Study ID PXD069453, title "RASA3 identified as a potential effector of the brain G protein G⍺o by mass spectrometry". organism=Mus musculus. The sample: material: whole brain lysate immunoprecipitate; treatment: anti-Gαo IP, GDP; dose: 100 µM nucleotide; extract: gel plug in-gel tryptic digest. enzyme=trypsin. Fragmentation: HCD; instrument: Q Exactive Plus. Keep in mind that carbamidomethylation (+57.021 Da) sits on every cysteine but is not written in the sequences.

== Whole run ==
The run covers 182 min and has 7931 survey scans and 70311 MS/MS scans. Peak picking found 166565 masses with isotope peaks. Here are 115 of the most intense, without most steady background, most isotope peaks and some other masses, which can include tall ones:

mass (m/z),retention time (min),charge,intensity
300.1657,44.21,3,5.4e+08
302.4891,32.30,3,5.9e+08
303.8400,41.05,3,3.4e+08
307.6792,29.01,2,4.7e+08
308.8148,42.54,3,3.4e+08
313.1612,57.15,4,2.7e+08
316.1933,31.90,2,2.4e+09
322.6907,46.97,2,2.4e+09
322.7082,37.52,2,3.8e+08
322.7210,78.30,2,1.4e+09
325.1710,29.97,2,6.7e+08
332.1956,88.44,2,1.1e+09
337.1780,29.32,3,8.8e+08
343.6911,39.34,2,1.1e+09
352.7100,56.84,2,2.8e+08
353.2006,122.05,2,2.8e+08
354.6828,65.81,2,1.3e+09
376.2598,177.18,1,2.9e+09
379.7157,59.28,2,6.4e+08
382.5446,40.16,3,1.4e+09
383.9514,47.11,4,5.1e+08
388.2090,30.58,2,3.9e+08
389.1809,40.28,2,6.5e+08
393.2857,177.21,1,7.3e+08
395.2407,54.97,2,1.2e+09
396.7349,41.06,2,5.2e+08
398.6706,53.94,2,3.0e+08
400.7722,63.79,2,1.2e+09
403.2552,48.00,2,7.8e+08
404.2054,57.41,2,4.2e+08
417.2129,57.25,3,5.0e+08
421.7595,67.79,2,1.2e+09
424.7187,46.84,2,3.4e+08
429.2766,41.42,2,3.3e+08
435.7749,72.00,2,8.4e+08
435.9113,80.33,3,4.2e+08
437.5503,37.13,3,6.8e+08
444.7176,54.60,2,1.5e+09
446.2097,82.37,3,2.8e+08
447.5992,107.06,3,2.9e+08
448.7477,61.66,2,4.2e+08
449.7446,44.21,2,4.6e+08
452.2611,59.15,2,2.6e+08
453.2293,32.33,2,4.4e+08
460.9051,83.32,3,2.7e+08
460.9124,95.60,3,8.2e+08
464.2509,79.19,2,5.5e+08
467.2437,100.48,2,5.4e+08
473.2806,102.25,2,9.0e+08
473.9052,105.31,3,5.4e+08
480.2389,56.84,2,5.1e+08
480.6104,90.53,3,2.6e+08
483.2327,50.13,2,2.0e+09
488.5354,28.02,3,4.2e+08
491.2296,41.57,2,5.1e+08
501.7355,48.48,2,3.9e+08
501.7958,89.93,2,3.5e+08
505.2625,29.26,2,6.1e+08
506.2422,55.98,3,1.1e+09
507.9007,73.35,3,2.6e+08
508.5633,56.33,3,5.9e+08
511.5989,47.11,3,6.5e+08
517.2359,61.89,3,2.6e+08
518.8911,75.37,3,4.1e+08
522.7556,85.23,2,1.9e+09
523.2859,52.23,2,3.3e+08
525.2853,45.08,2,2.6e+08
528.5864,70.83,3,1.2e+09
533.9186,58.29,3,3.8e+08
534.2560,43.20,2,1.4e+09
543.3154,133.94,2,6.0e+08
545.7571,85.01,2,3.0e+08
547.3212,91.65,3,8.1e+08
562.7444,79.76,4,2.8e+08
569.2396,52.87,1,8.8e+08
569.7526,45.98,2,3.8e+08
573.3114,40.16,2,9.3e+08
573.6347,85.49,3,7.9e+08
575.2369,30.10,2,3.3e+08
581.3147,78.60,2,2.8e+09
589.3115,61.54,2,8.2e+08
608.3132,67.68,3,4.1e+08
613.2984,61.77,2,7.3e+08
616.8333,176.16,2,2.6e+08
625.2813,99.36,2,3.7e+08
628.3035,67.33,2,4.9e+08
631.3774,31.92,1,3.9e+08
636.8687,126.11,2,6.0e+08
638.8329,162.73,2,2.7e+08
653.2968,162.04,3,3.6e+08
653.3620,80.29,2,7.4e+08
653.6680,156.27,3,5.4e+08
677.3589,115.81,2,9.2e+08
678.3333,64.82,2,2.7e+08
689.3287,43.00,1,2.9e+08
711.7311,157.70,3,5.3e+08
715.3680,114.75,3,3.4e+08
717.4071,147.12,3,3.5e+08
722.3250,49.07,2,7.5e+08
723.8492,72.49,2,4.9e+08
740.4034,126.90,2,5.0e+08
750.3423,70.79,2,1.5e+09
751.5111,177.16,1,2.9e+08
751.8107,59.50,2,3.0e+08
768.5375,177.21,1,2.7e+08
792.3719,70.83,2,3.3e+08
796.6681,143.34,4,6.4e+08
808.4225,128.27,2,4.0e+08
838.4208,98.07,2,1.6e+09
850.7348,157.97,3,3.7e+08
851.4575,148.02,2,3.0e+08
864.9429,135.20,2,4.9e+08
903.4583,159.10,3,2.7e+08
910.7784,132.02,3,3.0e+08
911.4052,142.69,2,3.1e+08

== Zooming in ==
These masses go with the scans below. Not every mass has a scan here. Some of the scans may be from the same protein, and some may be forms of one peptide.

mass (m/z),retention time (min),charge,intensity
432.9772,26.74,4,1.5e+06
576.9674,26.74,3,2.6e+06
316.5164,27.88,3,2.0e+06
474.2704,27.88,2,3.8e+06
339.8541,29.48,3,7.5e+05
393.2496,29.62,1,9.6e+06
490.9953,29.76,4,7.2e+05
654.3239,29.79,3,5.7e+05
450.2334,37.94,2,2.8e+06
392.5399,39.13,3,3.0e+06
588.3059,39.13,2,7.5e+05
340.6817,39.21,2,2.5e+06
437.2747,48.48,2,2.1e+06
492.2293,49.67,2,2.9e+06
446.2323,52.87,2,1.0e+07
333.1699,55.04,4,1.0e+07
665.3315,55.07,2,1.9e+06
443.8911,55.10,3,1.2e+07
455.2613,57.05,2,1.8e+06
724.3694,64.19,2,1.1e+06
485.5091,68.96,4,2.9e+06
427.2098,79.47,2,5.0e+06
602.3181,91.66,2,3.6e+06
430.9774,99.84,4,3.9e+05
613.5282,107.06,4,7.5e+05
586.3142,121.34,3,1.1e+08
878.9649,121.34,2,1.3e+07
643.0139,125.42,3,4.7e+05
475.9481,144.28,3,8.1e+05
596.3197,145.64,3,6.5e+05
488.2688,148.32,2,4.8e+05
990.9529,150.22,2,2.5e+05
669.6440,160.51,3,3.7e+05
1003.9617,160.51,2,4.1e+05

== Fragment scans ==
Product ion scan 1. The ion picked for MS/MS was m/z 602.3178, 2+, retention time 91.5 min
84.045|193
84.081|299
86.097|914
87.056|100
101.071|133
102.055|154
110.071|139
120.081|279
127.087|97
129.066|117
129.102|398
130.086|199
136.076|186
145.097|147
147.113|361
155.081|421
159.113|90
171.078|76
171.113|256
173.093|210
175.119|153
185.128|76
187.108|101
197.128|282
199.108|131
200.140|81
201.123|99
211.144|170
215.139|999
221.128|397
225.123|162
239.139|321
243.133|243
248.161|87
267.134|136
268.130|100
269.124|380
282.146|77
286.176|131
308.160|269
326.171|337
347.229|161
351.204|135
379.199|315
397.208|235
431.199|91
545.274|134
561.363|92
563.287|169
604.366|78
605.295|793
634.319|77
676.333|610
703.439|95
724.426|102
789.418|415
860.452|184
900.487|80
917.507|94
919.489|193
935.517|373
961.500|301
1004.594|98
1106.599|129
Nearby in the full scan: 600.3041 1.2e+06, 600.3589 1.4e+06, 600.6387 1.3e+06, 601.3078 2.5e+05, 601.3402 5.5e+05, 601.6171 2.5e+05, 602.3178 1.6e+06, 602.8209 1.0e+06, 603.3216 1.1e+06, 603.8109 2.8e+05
Peak labels: immonium L/I 86.097; internal PNYTLS 676.333; b2+ 155.081; y1-H2O+ 129.102; b3+ 269.124; y8+ 935.517; y1+ 147.113; immonium K-NH3 84.081; y1-NH3+ 130.086; immonium Y 136.076; y3+ 347.229; y6+ 724.426; immonium N 87.056; a2+ 127.087; y8-H2O+ 917.507; y5+ 561.363
Candidates:
- PGNPNYTLSLK [0.90]
Source protein: AP-2 complex subunit beta (Ap2b1, Q9DBG3)

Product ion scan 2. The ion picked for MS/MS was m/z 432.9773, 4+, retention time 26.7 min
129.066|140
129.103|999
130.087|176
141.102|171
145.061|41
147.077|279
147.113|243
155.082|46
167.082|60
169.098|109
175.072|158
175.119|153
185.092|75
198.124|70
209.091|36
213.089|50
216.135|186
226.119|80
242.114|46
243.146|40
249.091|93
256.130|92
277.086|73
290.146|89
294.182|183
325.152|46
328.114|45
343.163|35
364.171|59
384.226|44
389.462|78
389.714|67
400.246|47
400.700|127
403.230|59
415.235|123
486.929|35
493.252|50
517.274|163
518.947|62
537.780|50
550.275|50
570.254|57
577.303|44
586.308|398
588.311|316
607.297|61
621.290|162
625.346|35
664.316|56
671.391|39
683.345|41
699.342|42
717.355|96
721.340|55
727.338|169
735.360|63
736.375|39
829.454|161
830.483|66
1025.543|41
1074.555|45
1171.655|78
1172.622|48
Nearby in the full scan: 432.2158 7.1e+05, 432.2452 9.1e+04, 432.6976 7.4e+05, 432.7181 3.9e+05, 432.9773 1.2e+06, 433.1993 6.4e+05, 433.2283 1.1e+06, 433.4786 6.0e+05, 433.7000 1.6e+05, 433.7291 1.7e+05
Peak labels: y1-H2O+ 129.103; y12++ 586.308; a2+ 147.077; y1+ 147.113; y1-NH3+ 130.087; y8+ 829.454; b2+ 175.072; y8++ 415.235; internal SPA 256.130; y16++++ 389.462; y16++++ isotope 389.714; y16+++ 518.947; y11++ 537.780; internal PGS 242.114; b4-H2O+ 325.152; y11+ 1074.555; internal PASK 384.226; y12-H2O++ 577.303; b4+ 343.163
Candidates:
- SSPASKPGSTPSRPSSAK [0.90]
Source protein: Microtubule-associated protein RP/EB family member 2 (Mapre2, Q8R001)

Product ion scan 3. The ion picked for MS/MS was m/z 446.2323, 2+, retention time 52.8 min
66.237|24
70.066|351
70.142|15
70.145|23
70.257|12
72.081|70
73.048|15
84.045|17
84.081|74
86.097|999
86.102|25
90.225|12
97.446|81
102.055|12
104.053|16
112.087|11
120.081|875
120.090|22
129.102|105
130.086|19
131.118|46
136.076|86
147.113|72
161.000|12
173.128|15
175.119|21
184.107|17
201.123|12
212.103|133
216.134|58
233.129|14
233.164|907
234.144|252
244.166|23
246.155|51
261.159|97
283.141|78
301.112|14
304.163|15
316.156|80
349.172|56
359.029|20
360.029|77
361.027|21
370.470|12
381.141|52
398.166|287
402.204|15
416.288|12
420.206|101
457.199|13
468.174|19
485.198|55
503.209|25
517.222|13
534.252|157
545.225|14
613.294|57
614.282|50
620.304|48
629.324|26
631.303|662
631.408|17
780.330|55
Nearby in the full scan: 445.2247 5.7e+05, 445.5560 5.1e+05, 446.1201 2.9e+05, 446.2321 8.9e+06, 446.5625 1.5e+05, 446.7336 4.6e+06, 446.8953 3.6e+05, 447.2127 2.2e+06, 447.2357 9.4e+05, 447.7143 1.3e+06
Peak labels: immonium L/I 86.097; a2+ 233.164; immonium F 120.081; y6+ 631.303; immonium P 70.066; internal PNAD 398.166; y2+ 234.144; y5+ 534.252; internal PN 212.103; y1-H2O+ 129.102; y4+ 420.206; b2+ 261.159; y6++ 316.156; internal PNA 283.141; immonium K-NH3 84.081; y1+ 147.113; y2-H2O+ 216.134; y6-H2O+ 613.294; y3+ 349.172; internal PNADS 485.198; y6-NH3+ 614.282; y1-NH3+ 130.086; internal PN-CO 184.107; internal NAD 301.112; y5-NH3+ 517.222
Candidates:
- LFPNADSK [0.99]
Source protein: Mitogen-activated protein kinase 1 (Mapk1, P63085)

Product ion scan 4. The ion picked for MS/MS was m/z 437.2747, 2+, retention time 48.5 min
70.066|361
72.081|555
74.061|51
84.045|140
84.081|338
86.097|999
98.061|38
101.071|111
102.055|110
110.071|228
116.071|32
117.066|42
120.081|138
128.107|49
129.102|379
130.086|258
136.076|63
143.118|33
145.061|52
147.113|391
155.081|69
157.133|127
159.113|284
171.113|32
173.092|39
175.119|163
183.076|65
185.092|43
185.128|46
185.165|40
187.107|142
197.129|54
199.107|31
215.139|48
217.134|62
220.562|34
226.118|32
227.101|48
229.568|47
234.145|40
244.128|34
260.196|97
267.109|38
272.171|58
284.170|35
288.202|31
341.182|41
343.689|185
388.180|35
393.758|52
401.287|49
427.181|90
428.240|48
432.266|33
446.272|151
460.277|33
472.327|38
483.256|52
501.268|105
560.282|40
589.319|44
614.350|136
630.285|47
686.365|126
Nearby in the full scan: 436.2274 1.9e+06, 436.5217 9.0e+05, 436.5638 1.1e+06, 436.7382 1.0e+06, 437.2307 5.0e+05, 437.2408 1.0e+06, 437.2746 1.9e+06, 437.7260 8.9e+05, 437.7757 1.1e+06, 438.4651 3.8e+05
Peak labels: immonium L/I 86.097; y1+ 147.113; y1-H2O+ 129.102; immonium K-NH3 84.081; y1-NH3+ 130.086; b6+ 614.350; b5+ 501.268; y2+ 260.196; b5-H2O+ 483.256; b2+ 145.061; y7++ 393.758; a2+ 117.066; b4+ 388.180
Candidates:
- SGDKLILK [0.99]
Source protein: Ataxin-10 (Atxn10, P28658)

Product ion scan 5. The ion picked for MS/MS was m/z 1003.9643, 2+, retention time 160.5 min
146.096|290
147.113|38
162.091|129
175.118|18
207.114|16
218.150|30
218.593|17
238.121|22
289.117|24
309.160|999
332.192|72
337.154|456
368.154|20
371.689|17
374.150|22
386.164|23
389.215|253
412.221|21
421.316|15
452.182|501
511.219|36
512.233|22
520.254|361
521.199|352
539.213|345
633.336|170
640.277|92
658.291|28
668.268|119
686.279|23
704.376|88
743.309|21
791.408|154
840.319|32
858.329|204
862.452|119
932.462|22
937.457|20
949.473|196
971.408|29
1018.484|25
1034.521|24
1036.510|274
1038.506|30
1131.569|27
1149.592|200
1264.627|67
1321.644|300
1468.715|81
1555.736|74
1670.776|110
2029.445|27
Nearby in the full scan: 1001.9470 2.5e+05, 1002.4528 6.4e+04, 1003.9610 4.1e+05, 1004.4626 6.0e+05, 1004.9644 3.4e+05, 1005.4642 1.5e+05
Peak labels: a2+ 309.160; b3+ 452.182; b2+ 337.154; y5+ 520.254; b4-H2O+ 521.199; b4+ 539.213; y14+ 1321.644; y11+ 1036.510; y4+ 389.215; b7+ 858.329; y12+ 1149.592; y10+ 949.473; y6+ 633.336; y8+ 791.408; a1+ 162.091; y9+ 862.452; b5-H2O+ 668.268; y17+ 1670.776; y7+ 704.376; y15+ 1468.715; y16+ 1555.736; y3+ 332.192; y13+ 1264.627; y1+ 147.113; a4+ 511.219; b7-H2O+ 840.319; y2+ 218.150; b8+ 971.408; a5+ 658.291; y12-H2O+ 1131.569; y11-H2O+ 1018.484; b5+ 686.279; internal MGNA 374.150; y10-NH3+ 932.462; b6+ 743.309
Candidates:
- (+26)-YFDSFGDLSSASAIMGNAK [0.85]
Source protein: Hemoglobin subunit beta-1 (Hbb-b1, P02088) (or a close relative)

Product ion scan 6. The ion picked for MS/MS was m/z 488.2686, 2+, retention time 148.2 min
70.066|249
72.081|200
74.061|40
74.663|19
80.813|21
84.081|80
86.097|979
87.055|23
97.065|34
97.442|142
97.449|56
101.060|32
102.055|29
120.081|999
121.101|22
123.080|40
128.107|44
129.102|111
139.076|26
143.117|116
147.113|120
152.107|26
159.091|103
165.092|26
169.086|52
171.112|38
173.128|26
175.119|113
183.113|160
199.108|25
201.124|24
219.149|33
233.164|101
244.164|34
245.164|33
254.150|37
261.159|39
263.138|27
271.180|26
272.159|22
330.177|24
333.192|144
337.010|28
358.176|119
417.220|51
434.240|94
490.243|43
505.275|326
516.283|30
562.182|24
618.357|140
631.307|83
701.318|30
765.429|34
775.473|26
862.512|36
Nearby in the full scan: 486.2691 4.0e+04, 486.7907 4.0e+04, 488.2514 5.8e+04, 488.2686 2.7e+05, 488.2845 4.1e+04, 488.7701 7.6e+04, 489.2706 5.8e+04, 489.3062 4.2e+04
Peak labels: immonium F 120.081; immonium L/I 86.097; y4+ 505.275; immonium V 72.081; a2+ 183.113; y2+ 333.192; y5+ 618.357; y1+ 147.113; b3+ 358.176; y1-H2O+ 129.102; immonium W 159.091; internal FL-CO 233.164; y3+ 434.240; immonium K-NH3 84.081; immonium T 74.061; internal FL 261.159; y6+ 765.429; a3+ 330.177
Candidates:
- (pyro)-QVFLATWK [0.99]
Source protein: AP-2 complex subunit beta (Ap2b1, Q9DBG3)

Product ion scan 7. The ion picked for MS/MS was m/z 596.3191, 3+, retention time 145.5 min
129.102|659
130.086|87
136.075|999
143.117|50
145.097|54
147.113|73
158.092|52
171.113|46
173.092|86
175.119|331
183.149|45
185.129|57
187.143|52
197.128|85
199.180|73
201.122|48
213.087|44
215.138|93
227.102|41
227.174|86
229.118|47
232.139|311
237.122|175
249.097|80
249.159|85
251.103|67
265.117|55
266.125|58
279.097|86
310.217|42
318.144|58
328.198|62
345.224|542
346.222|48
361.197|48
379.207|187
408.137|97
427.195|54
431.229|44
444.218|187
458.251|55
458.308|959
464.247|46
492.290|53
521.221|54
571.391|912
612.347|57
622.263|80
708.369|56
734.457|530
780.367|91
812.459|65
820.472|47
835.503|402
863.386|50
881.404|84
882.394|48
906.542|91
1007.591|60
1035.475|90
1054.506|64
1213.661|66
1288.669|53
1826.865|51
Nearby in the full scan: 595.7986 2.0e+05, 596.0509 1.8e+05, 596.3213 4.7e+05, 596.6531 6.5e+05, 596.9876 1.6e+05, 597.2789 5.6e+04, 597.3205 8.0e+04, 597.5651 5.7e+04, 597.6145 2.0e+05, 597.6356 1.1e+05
Peak labels: immonium Y 136.075; y4+ 458.308; y5+ 571.391; y3+ 345.224; y6+ 734.457; y7+ 835.503; y1+ 175.119; y2+ 232.139; internal TY-CO 237.122; internal YDE 408.137; internal IT 215.138; b6+ 780.367; y8+ 906.542; b9-H2O+ 1035.475; internal YD 279.097; internal TA 173.092; internal LL 227.174; internal IT-H2O 197.128; b7+ 881.404; internal LL-CO 199.180; internal YD-CO 251.103; y3-NH3+ 328.198; y9+ 1007.591; internal TY 265.117; internal YDEI 521.221; internal TA-CO 145.097; internal IT-CO 187.143; y1-NH3+ 158.092; internal LG-CO 143.117; b7-H2O+ 863.386; internal LG 171.113
Candidates:
- MKYDEITATYLLLGR [0.98]
Source protein: MAP/microtubule affinity-regulating kinase 3 (Mark3, Q03141)

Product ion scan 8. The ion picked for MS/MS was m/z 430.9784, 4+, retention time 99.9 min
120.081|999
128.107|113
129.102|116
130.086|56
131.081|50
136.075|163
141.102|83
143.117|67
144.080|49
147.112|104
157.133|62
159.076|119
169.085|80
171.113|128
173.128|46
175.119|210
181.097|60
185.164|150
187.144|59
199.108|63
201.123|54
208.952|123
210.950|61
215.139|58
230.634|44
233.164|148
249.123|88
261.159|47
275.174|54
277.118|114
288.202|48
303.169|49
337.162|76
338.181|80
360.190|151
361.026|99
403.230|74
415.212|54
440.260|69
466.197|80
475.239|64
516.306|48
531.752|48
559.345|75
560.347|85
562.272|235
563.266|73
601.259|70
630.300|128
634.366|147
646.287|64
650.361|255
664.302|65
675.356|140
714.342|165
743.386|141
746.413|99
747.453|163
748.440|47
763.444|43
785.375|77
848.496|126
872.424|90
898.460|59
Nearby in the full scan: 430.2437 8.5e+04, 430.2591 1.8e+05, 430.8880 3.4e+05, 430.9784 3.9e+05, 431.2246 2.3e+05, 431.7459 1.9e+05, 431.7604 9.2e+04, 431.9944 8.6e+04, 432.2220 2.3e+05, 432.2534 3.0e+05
Peak labels: immonium F 120.081; y4+ 562.272; y1+ 175.119; immonium Y 136.075; a2+ 233.164; y5+ 675.356; y2+ 338.181; y3+ 475.239; b2+ 261.159
Candidates:
- FLDRAEELALSHYR as its M+1 isotope [0.80]
Source protein: Spermatogenesis-defective protein 39 homolog (Vipas39, Q8BGQ1), if the peptide is right

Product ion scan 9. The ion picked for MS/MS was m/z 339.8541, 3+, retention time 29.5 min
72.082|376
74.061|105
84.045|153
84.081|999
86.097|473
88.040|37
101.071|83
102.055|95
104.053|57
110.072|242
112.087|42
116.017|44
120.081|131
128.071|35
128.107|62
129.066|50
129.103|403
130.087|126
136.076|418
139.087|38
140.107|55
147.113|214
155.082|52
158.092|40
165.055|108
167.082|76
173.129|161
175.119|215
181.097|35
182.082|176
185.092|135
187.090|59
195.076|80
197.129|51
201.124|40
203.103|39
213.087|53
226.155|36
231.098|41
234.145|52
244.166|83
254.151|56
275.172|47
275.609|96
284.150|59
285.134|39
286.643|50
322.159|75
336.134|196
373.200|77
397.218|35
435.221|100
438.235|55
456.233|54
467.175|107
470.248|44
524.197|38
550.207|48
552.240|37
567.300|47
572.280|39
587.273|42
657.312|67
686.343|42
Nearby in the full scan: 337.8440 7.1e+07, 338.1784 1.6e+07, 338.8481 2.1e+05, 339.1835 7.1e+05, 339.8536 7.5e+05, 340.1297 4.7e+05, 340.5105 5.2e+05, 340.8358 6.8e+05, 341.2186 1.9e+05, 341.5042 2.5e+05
Peak labels: immonium K-NH3 84.081; immonium L/I 86.097; y1-H2O+ 129.103; immonium H 110.072; y1+ 147.113; immonium F 120.081; y1-NH3+ 130.087; y1++ 74.061; y5+ 435.221; y6++ 286.643; b3-H2O++ 158.092; y6+ 572.280
Candidates:
- KFGLHGSSGK [0.90]
Source protein: a variant or close relative of Exocyst complex component 1 (Exoc1, Q8R3S6)

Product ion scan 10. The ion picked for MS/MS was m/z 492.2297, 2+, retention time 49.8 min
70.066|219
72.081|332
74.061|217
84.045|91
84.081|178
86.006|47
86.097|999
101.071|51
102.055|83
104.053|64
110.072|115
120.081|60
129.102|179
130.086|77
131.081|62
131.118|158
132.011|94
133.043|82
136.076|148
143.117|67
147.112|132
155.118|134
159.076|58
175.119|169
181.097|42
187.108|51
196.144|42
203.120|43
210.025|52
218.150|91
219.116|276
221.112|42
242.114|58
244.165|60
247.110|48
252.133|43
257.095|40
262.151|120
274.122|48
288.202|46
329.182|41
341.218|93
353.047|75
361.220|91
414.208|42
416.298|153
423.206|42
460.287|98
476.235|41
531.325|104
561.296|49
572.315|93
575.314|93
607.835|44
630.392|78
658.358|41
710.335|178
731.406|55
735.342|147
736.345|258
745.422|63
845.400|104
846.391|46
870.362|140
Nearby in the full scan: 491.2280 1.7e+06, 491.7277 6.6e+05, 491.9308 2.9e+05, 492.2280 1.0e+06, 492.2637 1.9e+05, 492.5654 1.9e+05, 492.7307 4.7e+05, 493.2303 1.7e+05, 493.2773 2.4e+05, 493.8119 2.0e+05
Peak labels: immonium L/I 86.097; y1-H2O+ 129.102; y6+ 710.335; immonium K-NH3 84.081; y7+ 870.362; y1+ 147.112; immonium E-H2O 84.045; y2+ 218.150; immonium E 102.055; immonium C(cam) 133.043; y1-NH3+ 130.086; immonium F 120.081; b2+ 274.122; y4+ 476.235; y3-H2O+ 329.182
Candidates:
- ICSFEEAK [0.99]
Source protein: Serine/threonine-protein phosphatase 2B catalytic subunit beta isoform (Ppp3cb, P48453)
Another precursor seems to contribute: M(ox)VCDVVSR (2+), giving y1+ 175.119; b2+ 247.110; y2+ 262.151; y3+ 361.220; y4+ 460.287; y5+ 575.314; y6+ 735.342

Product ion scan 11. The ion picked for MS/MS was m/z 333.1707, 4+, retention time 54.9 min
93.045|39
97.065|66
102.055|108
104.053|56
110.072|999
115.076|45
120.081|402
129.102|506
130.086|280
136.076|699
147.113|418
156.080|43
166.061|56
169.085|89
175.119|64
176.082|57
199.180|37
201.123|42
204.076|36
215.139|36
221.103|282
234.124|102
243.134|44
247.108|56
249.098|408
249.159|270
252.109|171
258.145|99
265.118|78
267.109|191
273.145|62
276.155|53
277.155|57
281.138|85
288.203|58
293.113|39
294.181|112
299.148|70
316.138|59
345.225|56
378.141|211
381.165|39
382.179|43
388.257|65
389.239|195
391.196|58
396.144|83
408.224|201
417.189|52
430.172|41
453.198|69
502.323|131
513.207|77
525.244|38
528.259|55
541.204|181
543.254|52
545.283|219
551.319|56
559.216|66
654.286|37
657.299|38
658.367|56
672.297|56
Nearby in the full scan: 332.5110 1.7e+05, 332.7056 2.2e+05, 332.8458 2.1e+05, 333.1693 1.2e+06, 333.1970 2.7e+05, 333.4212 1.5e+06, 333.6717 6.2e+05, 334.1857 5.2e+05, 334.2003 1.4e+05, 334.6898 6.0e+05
Peak labels: immonium H 110.072; immonium Y 136.076; y1-H2O+ 129.102; y1+ 147.113; internal EH-H2O 249.098; immonium F 120.081; y1-NH3+ 130.086; y4+ 545.283; y3+ 408.224; internal EH 267.109; internal HN 252.109; y2+ 294.181; immonium E 102.055; internal EY-CO 265.118; internal EHEY 559.216; y4++ 273.145; y3-NH3+ 391.196; y2-NH3+ 277.155; b5+ 672.297; y5+ 658.367; y4-NH3+ 528.259; internal HEYI 543.254; b2+ 243.134; internal HEY 430.172; internal EY 293.113; b5-H2O+ 654.286; a2+ 215.139
Candidates:
- LEHEYIHNFK [0.99]
Source protein: Microtubule-associated protein RP/EB family member 2 (Mapre2, Q8R001) (or a close relative)

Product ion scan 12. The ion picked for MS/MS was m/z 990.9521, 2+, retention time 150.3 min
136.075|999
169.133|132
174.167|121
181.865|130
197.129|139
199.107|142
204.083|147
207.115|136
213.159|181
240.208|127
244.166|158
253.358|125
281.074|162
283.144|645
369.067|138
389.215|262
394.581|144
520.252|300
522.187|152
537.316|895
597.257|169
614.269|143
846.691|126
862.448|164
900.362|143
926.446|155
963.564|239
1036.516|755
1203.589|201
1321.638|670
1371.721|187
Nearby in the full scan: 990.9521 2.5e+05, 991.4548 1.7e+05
Compared with scan 5, the neutral mass is about 26.02 Da lighter. Shared peaks include that scan's y4+, y5+, y9+, y11+ and y14+.
Peak labels: immonium Y 136.075; y11+ 1036.516; y14+ 1321.638; a2+ 283.144; y5+ 520.252; y4+ 389.215; y9+ 862.448
Candidates:
- YFDSFGDLSSASAIMGNAK [0.90]
Source protein: Hemoglobin subunit beta-1 (Hbb-b1, P02088) (or a close relative)

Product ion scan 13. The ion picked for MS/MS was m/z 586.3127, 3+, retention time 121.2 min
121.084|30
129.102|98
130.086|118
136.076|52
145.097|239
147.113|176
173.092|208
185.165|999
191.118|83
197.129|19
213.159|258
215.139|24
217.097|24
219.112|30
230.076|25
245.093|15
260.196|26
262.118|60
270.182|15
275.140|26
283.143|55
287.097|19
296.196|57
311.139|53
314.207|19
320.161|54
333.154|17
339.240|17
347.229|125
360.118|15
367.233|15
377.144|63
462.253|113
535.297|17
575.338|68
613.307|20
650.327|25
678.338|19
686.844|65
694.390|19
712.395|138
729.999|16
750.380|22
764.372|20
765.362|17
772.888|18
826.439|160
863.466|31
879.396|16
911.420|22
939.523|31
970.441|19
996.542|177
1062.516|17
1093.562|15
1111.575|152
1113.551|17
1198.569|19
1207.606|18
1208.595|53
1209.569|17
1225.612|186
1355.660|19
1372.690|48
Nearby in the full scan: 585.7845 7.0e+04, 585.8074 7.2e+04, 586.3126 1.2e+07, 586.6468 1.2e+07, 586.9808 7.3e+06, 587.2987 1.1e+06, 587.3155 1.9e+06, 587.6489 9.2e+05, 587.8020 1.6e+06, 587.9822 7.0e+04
Peak labels: a2+ 185.165; b2+ 213.159; internal TA-CO 145.097; internal TA 173.092; y11+ 1225.612; y9+ 996.542; y1+ 147.113; y7+ 826.439; y10+ 1111.575; y6+ 712.395; y3+ 347.229; y1-NH3+ 130.086; y4+ 462.253; y1-H2O+ 129.102; internal AF-CO 191.118; y5+ 575.338; y12++ 686.844; internal FND 377.144; internal FN 262.118; b3-H2O+ 296.196; internal TAF 320.161; y11-NH3+ 1208.595; y12+ 1372.690; y8+ 939.523; internal AF 219.112; y2+ 260.196; internal ND 230.076; internal IT 215.139; y11++ 613.307; y14-NH3++ 764.372; internal NDG 287.097; y6-H2O+ 694.390; y12-NH3++ 678.338; internal IT-H2O 197.129; y12-NH3+ 1355.660; b3+ 314.207; y14++ 772.888; y11-H2O+ 1207.606; internal AFN 333.154; y10-H2O+ 1093.562; b4-H2O+ 367.233
Candidates:
- VITAFNDGLNHLDSLK [0.99]
Source protein: Hemoglobin subunit beta-1 (Hbb-b1, P02088) (or a close relative)

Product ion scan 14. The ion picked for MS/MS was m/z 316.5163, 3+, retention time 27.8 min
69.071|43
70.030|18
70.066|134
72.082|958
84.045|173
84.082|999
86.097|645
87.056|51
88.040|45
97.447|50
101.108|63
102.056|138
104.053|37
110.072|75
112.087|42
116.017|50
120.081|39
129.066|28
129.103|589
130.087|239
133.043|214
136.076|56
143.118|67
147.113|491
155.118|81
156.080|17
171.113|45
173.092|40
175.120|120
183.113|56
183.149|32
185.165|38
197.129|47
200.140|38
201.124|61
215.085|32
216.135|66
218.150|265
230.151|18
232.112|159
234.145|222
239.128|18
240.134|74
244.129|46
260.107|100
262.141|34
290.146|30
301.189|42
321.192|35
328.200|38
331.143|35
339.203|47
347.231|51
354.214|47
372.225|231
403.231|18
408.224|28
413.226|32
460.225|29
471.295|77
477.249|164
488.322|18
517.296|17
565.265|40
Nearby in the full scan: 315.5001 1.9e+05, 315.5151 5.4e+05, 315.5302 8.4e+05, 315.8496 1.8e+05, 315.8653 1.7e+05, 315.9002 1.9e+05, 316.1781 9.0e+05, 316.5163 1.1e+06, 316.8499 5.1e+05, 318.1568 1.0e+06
Peak labels: immonium K-NH3 84.082; immonium V 72.082; y1-H2O+ 129.103; y1+ 147.113; y2+ 218.150; y1-NH3+ 130.087; b4+ 372.225; immonium C(cam) 133.043; y4+ 477.249; b5+ 471.295; y7+++ 240.134; a1+ 101.108; y2-NH3+ 201.124; b4-H2O+ 354.214; internal TAA 244.129; b3+ 301.189; y2-H2O+ 200.140; internal AVC 331.143; y4-NH3+ 460.225; b2+ 230.151; y4++ 239.128
Candidates:
- KTAAVCVAK [0.99]
Source protein: AP-2 complex subunit beta (Ap2b1, Q9DBG3) (or a close relative)

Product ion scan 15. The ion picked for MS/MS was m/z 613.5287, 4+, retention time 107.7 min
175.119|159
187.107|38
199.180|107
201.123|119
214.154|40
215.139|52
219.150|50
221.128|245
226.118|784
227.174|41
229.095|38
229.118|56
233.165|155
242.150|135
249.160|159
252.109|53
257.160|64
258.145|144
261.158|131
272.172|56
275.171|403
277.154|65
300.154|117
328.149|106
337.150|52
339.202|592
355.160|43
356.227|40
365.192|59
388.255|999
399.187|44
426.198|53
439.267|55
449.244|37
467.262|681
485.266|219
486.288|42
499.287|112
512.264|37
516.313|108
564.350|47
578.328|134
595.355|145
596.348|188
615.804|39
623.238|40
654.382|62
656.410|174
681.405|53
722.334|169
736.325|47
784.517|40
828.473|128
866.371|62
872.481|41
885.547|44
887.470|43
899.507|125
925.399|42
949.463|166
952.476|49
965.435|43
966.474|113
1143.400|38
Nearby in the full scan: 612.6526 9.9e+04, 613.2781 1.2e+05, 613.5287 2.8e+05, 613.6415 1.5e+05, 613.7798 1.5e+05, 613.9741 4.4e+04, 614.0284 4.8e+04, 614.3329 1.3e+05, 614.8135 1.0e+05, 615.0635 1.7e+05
Peak labels: none
Candidates: no confident match

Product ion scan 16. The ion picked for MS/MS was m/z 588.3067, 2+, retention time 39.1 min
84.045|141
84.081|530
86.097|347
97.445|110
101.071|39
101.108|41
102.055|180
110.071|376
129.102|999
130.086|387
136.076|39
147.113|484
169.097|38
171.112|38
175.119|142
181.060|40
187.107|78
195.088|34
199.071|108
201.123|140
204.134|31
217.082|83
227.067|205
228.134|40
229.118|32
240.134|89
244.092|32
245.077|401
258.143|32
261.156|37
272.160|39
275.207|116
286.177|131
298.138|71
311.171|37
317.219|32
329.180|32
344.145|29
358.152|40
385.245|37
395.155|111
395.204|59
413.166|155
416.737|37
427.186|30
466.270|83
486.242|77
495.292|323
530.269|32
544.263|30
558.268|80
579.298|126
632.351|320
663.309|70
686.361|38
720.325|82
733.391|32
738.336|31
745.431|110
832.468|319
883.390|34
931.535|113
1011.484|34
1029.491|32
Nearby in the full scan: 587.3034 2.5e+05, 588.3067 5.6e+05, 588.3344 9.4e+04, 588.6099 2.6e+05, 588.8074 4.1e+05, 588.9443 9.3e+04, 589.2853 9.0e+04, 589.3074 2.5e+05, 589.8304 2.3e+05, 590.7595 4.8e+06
Peak labels: y1-H2O+ 129.102; immonium K-NH3 84.081; y1+ 147.113; b2+ 245.077; y1-NH3+ 130.086; immonium H 110.071; immonium L/I 86.097; y4+ 495.292; y5+ 632.351; y7+ 832.468; b2-H2O+ 227.067; a1+ 102.055; b4-H2O+ 413.166; immonium E-H2O 84.045; internal SL 201.123; precursor-H2O++ 579.298; y2+ 275.207; y8+ 931.535; y6+ 745.431; y8++ 466.270; a2+ 217.082; b7-H2O+ 720.325; internal VS 187.107; internal HGYK 486.242; b6-H2O+ 663.309; internal SLHG 395.204; immonium K 101.108; internal HGY 358.152; immonium Y 136.076; internal VS-H2O 169.097; y7++ 416.737; b8-H2O+ 883.390; internal HG 195.088; b9-H2O+ 1011.484; b9+ 1029.491; b7+ 738.336; b5+ 544.263; b3+ 344.145
Candidates:
- EDVSLHGYKK [0.99]
Source protein: Twinfilin-1 (Twf1, Q91YR1)

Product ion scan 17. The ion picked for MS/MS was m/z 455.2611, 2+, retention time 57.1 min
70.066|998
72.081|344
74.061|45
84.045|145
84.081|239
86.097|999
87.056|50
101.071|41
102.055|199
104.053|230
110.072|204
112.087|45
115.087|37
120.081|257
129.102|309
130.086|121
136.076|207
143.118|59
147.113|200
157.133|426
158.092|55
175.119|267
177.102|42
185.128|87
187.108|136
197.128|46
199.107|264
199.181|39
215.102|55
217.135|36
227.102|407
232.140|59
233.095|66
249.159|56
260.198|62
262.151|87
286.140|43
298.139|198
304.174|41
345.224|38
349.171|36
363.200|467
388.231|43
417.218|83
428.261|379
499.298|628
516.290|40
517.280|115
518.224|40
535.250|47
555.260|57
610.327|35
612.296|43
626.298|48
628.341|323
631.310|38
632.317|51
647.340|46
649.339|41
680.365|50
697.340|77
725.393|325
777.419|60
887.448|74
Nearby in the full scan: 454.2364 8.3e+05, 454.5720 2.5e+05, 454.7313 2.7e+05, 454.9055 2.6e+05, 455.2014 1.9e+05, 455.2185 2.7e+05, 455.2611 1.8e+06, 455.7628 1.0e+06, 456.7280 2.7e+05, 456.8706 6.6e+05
Peak labels: immonium L/I 86.097; immonium P 70.066; y5+ 499.298; y7++ 363.200; a2+ 157.133; internal PE 227.102; y4+ 428.261; immonium V 72.081; y7+ 725.393; y6+ 628.341; y1+ 175.119; internal PE-CO 199.107; immonium E 102.055; internal PEA 298.139; immonium E-H2O 84.045; b2+ 185.128; y2+ 232.140; y1-NH3+ 158.092; internal PV 197.128; immonium R-NH3 112.087; y6-H2O+ 610.327
Candidates:
- AIPEAPVGR [0.99]
Source protein: Immunoglobulin superfamily member 8 (Igsf8, Q8R366)

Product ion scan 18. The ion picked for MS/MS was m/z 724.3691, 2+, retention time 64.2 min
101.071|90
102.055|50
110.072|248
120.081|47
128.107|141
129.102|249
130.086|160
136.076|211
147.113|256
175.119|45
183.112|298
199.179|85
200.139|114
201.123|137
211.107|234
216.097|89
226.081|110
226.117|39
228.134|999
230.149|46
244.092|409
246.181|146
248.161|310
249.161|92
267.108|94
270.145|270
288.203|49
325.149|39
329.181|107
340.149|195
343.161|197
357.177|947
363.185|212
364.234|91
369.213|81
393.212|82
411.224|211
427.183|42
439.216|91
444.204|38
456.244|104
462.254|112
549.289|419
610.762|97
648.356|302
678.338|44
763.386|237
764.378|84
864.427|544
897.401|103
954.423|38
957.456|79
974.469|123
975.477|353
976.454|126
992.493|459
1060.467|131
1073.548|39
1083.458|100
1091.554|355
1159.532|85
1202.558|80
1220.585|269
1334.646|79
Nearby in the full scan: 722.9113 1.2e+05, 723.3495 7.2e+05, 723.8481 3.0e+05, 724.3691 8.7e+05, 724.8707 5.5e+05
Peak labels: b2+ 228.134; b3+ 357.177; y8+ 864.427; y9+ 992.493; y5+ 549.289; internal NE 244.092; y10+ 1091.554; y9-NH3+ 975.477; y2+ 248.161; y6+ 648.356; y11+ 1220.585; y1+ 147.113; y1-H2O+ 129.102; y7+ 763.386; b2-NH3+ 211.107; y3+ 363.185; internal NEV 343.161; b3-NH3+ 340.149; y1-NH3+ 130.086; y9-H2O+ 974.469; a2+ 200.139; y4+ 462.254; internal NE-H2O 226.081; a3+ 329.181; b4+ 456.244; b4-NH3+ 439.216; immonium Q 101.071; internal NE-CO 216.097; y12+ 1334.646; immonium E 102.055; y2-H2O+ 230.149; y10-H2O+ 1073.548; internal NEV-H2O 325.149
Candidates:
- INEVQTDVSVDTK [0.99]
Source protein: Twinfilin-1 (Twf1, Q91YR1)

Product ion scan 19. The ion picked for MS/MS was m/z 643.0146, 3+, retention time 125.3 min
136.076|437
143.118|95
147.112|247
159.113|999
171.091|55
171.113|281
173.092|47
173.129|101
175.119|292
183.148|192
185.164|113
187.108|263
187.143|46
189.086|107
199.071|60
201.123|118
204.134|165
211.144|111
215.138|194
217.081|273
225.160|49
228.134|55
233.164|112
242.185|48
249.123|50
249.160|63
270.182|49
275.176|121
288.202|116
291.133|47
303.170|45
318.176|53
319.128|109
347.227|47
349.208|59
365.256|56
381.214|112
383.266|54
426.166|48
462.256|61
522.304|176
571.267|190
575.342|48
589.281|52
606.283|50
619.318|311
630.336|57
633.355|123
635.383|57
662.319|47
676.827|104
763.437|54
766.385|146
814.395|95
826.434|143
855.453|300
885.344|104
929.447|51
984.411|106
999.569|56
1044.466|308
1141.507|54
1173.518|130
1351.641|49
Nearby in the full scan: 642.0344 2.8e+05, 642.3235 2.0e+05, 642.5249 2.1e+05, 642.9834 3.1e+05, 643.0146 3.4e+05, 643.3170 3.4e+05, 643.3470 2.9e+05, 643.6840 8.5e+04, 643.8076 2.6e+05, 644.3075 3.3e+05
Peak labels: b1+ 171.113; y1+ 147.112; y7+ 826.434; a1+ 143.118; y4+ 462.256; b3-H2O+ 365.256; b3+ 383.266; b2+ 270.182; y5+ 575.342; a2+ 242.185; y3+ 347.227
Candidates:
- (ac)-KVITAFNDGLNHLDSLK [0.40]
Source protein: Hemoglobin subunit beta-1 (Hbb-b1, P02088) (or a close relative), if the peptide is right

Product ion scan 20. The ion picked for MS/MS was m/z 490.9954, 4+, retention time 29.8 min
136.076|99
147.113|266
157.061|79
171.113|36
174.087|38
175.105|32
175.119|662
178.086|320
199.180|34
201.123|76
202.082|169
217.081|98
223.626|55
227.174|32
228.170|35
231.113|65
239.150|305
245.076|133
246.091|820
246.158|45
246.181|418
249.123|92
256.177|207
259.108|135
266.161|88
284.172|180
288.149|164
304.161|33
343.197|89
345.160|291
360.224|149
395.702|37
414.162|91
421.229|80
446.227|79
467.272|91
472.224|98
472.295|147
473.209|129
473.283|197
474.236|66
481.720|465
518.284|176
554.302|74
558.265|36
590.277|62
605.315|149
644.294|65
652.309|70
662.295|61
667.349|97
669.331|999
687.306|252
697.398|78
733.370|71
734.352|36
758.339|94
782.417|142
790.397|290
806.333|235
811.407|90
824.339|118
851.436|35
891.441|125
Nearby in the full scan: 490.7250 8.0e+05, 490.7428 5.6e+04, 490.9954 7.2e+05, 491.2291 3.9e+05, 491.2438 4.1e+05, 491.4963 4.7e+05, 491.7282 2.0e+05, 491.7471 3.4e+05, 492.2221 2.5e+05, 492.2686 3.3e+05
Peak labels: b6+ 669.331; b2-NH3+ 239.150; y7+ 790.397; y1+ 147.113; b2+ 256.177; y2+ 284.172; y4+ 518.284; y5+ 605.315; b7+ 782.417; y8+ 891.441; b4+ 467.272; internal PNSD 414.162; y2-H2O+ 266.161; y3+ 421.229; y8++ 446.227; b5+ 554.302; y6+ 733.370; b6-NH3+ 652.309; y11++ 590.277; y7++ 395.702; b8-H2O+ 851.436
Candidates:
- VRPNSDLSNSTGQSPHHK [0.99]
Source protein: MAP/microtubule affinity-regulating kinase 3 (Mark3, Q03141)

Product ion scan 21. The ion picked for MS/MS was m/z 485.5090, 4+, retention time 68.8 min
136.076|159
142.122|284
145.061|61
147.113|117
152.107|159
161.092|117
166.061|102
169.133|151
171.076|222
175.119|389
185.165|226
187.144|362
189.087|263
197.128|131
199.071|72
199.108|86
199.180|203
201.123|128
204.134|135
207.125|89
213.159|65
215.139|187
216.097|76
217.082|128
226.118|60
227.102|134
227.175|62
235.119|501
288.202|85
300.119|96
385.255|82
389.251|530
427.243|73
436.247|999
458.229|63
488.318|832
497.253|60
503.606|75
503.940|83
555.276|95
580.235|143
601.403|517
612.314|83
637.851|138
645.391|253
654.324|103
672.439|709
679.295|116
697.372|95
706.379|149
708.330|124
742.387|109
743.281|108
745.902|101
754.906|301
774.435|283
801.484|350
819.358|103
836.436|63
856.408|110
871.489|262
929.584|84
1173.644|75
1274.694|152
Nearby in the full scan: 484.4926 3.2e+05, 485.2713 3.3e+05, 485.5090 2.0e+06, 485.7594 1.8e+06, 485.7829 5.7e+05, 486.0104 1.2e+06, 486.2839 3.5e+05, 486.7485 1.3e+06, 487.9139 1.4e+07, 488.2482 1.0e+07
Peak labels: y4+ 488.318; y6+ 672.439; y3+ 389.251; y5+ 601.403; internal PH 235.119; y1+ 175.119; a2+ 187.144; y7+ 801.484; y13++ 754.906; internal TS 189.087; internal LV-CO 185.165; internal TS-H2O 171.076; b2+ 215.139; y11+ 1274.694; y12++ 706.379; internal PHTED 580.235; y11++ 637.851; internal EP 227.102; b2-H2O+ 197.128; internal SE 217.082; internal VT 201.123; internal PHTEDK 708.330; internal TS-CO 161.092; y13-H2O++ 745.902; y12-H2O++ 697.372; internal PH-CO 207.125; internal EP-CO 199.108; y2+ 288.202; y8+ 929.584; y13+++ isotope 503.940; y13+++ 503.606; y10+ 1173.644; internal SE-H2O 199.071; internal LV 213.159
Candidates:
- LTSEPHTEDKEALVTIR [0.99]
Source protein: Ataxin-10 (Atxn10, P28658)

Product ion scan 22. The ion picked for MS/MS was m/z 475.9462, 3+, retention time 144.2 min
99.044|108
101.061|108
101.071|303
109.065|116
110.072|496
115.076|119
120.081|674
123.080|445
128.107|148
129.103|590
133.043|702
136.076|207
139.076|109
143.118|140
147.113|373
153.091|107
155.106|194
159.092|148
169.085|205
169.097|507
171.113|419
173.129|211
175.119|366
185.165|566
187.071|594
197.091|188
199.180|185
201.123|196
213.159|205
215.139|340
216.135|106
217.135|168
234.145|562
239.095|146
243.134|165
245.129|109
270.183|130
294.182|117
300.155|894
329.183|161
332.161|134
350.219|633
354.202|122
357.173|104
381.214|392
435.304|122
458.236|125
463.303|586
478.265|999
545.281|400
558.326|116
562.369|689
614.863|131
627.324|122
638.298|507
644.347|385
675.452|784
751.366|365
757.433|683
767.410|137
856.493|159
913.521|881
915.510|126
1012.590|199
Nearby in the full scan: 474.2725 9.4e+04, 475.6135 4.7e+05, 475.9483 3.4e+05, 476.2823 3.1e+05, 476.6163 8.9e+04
Peak labels: y4+ 478.265; b6+ 675.452; immonium C(cam) 133.043; b5+ 562.369; immonium F 120.081; b3+ 350.219; y1-H2O+ 129.103; b4+ 463.303; a2+ 185.165; y2+ 234.145; y5+ 638.298; immonium H 110.072; y3+ 381.214; y1+ 147.113; b2+ 213.159; internal PFS 332.161; y2-H2O+ 216.135
Candidates:
- LVHLVLLCPFSK [0.99]
Source protein: Divergent protein kinase domain 1B (Dipk1b, Q99ML4)

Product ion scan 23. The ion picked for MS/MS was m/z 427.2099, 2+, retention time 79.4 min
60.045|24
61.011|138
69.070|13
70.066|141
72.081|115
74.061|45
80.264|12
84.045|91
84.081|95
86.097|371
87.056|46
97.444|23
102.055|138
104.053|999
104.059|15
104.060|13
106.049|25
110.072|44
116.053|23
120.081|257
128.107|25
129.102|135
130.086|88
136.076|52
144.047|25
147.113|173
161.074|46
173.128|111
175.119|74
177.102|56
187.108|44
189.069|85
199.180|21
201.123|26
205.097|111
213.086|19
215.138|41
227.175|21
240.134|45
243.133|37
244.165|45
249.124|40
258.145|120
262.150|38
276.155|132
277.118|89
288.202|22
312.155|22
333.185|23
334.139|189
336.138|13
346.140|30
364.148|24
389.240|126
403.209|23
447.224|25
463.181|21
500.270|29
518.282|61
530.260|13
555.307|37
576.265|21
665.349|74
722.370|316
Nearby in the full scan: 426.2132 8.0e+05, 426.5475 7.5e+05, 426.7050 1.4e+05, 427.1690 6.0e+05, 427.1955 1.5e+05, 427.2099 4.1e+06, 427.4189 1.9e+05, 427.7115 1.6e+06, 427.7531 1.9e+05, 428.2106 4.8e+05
Peak labels: immonium M 104.053; immonium L/I 86.097; y6+ 722.370; immonium F 120.081; internal GFE 334.139; y1+ 147.113; immonium E 102.055; y1-H2O+ 129.102; y2+ 276.155; y3+ 389.240; y2-H2O+ 258.145; internal GF 205.097; immonium K-NH3 84.081; immonium E-H2O 84.045; internal FE 277.118; y1-NH3+ 130.086; b2+ 189.069; y5+ 665.349; y4+ 518.282; internal GF-CO 177.102; a2+ 161.074; internal EI-CO 215.138; internal FE-CO 249.124; internal EI 243.133; y4-H2O+ 500.270; internal GFEI 447.224; b3+ 336.138
Candidates:
- MGFEIEK [0.99]
Source protein: Ataxin-10 (Atxn10, P28658)

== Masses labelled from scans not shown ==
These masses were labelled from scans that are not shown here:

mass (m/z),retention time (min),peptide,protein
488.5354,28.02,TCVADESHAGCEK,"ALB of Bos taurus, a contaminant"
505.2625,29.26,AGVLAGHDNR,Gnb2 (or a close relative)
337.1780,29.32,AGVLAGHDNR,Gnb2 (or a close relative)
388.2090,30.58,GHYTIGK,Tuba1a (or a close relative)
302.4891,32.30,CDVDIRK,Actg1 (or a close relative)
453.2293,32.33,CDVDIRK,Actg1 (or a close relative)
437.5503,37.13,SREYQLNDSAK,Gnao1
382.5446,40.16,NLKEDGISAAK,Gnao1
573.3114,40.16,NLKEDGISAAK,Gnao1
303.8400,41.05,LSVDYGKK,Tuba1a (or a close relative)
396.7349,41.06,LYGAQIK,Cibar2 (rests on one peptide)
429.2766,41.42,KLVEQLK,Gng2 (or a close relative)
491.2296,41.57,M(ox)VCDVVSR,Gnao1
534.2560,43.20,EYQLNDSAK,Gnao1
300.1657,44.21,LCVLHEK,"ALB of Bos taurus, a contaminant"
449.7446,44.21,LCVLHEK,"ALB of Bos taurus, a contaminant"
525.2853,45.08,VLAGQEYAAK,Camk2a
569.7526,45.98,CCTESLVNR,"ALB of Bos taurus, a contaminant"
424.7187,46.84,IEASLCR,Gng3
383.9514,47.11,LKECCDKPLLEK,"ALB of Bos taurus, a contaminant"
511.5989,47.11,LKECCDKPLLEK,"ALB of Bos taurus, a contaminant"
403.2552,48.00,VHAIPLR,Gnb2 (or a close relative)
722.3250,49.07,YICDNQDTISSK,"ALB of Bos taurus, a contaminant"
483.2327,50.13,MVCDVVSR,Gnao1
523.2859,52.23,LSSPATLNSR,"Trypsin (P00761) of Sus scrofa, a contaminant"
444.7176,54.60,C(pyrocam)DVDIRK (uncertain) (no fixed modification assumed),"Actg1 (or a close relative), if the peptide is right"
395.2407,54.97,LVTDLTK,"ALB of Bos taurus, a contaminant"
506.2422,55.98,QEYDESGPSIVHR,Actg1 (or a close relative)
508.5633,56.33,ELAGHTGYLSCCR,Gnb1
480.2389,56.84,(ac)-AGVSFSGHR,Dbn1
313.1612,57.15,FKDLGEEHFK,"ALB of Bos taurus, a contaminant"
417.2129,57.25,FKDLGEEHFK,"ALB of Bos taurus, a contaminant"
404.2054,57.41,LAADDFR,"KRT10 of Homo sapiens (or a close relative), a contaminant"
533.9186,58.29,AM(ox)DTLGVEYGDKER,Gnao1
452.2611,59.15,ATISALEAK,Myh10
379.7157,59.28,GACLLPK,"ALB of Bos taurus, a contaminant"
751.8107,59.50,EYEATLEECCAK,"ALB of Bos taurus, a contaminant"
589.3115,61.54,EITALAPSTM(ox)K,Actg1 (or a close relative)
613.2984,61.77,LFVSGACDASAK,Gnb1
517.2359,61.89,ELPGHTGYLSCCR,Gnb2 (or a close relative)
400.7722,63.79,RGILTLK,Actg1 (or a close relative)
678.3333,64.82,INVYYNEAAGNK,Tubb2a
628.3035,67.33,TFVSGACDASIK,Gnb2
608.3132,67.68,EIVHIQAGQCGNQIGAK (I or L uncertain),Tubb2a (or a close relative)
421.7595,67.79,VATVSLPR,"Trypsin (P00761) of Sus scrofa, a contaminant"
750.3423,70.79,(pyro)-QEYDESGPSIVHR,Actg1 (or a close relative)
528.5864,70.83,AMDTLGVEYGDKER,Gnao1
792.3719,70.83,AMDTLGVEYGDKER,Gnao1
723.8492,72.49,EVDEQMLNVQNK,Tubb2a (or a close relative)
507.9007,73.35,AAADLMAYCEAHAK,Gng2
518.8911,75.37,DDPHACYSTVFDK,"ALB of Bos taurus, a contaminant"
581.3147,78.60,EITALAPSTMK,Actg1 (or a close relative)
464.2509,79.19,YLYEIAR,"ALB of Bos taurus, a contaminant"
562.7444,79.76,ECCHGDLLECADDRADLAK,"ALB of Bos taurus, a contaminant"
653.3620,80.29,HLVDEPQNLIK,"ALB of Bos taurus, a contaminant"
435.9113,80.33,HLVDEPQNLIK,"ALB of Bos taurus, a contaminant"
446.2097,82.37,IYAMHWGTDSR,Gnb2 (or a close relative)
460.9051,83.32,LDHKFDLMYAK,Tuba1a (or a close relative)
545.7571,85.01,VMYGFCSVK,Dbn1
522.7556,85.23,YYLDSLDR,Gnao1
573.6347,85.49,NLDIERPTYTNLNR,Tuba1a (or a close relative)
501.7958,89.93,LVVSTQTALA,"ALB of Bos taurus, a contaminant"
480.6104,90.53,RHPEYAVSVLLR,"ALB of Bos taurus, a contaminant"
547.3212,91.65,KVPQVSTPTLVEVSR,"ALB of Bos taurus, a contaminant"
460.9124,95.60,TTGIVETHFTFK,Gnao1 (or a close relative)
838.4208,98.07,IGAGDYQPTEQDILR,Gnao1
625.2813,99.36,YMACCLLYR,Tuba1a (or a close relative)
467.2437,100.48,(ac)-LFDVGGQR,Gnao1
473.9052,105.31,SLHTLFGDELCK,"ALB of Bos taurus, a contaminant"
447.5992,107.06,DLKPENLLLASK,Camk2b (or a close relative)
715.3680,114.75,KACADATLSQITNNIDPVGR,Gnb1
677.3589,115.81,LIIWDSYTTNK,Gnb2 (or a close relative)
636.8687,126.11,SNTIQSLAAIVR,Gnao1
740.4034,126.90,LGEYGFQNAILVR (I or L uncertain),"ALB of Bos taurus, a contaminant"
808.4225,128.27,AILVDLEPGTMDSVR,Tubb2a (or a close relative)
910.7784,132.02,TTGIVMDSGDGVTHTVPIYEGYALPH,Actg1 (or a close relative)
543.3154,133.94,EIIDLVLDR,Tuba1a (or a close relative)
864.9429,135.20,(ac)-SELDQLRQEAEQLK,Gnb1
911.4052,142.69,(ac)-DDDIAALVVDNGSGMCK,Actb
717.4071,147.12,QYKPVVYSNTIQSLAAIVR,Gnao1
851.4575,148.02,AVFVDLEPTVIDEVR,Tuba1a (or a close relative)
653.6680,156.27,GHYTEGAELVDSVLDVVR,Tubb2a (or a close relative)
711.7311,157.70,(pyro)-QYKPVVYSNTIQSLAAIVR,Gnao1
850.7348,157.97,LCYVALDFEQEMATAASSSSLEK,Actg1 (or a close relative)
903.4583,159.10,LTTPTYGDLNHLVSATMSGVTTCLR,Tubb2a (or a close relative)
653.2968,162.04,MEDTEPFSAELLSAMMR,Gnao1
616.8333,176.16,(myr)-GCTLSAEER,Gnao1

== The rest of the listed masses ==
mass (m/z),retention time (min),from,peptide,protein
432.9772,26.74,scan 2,SSPASKPGSTPSRPSSAK,Mapre2
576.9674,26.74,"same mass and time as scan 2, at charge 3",SSPASKPGSTPSRPSSAK,Mapre2
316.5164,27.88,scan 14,KTAAVCVAK,Ap2b1 (or a close relative)
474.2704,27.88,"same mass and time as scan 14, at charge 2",KTAAVCVAK,Ap2b1 (or a close relative)
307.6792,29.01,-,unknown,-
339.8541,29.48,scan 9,KFGLHGSSGK,a variant or close relative of Exoc1
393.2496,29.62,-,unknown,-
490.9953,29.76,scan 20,VRPNSDLSNSTGQSPHHK,Mark3
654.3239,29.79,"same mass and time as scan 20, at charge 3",VRPNSDLSNSTGQSPHHK,Mark3
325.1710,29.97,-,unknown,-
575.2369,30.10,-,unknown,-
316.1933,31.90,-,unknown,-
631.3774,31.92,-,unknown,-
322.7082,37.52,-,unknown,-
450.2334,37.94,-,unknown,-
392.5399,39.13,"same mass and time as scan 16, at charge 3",EDVSLHGYKK,Twf1
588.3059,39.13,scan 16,EDVSLHGYKK,Twf1
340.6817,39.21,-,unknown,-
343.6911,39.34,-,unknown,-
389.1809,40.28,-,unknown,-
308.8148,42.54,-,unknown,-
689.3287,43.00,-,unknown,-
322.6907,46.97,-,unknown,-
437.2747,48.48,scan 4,SGDKLILK,Atxn10
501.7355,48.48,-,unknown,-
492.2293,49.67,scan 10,ICSFEEAK,Ppp3cb
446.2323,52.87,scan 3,LFPNADSK,Mapk1
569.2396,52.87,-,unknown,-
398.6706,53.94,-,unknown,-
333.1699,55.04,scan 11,LEHEYIHNFK,Mapre2 (or a close relative)
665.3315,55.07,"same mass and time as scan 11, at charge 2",LEHEYIHNFK,Mapre2 (or a close relative)
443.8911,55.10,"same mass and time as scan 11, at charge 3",LEHEYIHNFK,Mapre2 (or a close relative)
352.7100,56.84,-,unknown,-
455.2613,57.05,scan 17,AIPEAPVGR,Igsf8
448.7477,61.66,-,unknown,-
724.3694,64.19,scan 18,INEVQTDVSVDTK,Twf1
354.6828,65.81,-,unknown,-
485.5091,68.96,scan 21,LTSEPHTEDKEALVTIR,Atxn10
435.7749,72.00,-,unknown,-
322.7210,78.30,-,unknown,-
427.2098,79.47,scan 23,MGFEIEK,Atxn10
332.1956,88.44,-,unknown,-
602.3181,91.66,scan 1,PGNPNYTLSLK,Ap2b1
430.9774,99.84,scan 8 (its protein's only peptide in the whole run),FLDRAEELALSHYR as its M+1 isotope (uncertain),"Vipas39, if the peptide is right (rests on one peptide)"
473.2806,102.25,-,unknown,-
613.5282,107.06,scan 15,unknown,-
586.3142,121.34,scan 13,VITAFNDGLNHLDSLK,Hbb-b1 (or a close relative)
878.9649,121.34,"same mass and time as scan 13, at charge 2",VITAFNDGLNHLDSLK,Hbb-b1 (or a close relative)
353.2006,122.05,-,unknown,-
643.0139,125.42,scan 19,(ac)-KVITAFNDGLNHLDSLK (only a guess),"Hbb-b1 (or a close relative), if the peptide is right"
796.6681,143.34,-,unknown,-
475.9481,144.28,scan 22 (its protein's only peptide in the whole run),LVHLVLLCPFSK,Dipk1b (rests on one peptide)
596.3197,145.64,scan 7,MKYDEITATYLLLGR,Mark3
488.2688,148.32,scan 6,(pyro)-QVFLATWK,Ap2b1
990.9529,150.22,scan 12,YFDSFGDLSSASAIMGNAK,Hbb-b1 (or a close relative)
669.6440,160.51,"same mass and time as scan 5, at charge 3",(+26)-YFDSFGDLSSASAIMGNAK,Hbb-b1 (or a close relative)
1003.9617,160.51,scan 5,(+26)-YFDSFGDLSSASAIMGNAK,Hbb-b1 (or a close relative)
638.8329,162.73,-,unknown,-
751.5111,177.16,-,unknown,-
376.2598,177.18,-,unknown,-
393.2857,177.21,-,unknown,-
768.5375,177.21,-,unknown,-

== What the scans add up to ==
- Scans 1, 6 and 14: 3 peptides of AP-2 complex subunit beta (Ap2b1, Q9DBG3). These scans cover residues 139-147, 835-842 and 907-917 of its 937 residues. 1 of the peptides could also come from a close relative.
- Scans 2 and 11: 2 peptides of Microtubule-associated protein RP/EB family member 2 (Mapre2, Q8R001). These scans cover residues 109-118 and 207-224 of its 326 residues. 1 of the peptides could also come from a close relative.
- Scans 4, 21 and 23: 3 peptides of Ataxin-10 (Atxn10, P28658). These scans cover residues 289-305 and 453-467 of its 475 residues.
- Scans 5, 12 and 13: 2 peptides of Hemoglobin subunit beta-1 (Hbb-b1, P02088). These scans cover residues 42-60 and 68-83 of its 147 residues. Scan 19 may belong here too.
- Scans 7 and 20: 2 peptides of MAP/microtubule affinity-regulating kinase 3 (Mark3, Q03141). These scans cover residues 352-366 and 387-404 of its 753 residues.
- Scans 16 and 18: 2 peptides of Twinfilin-1 (Twf1, Q91YR1). These scans cover residues 127-136 and 159-171 of its 350 residues.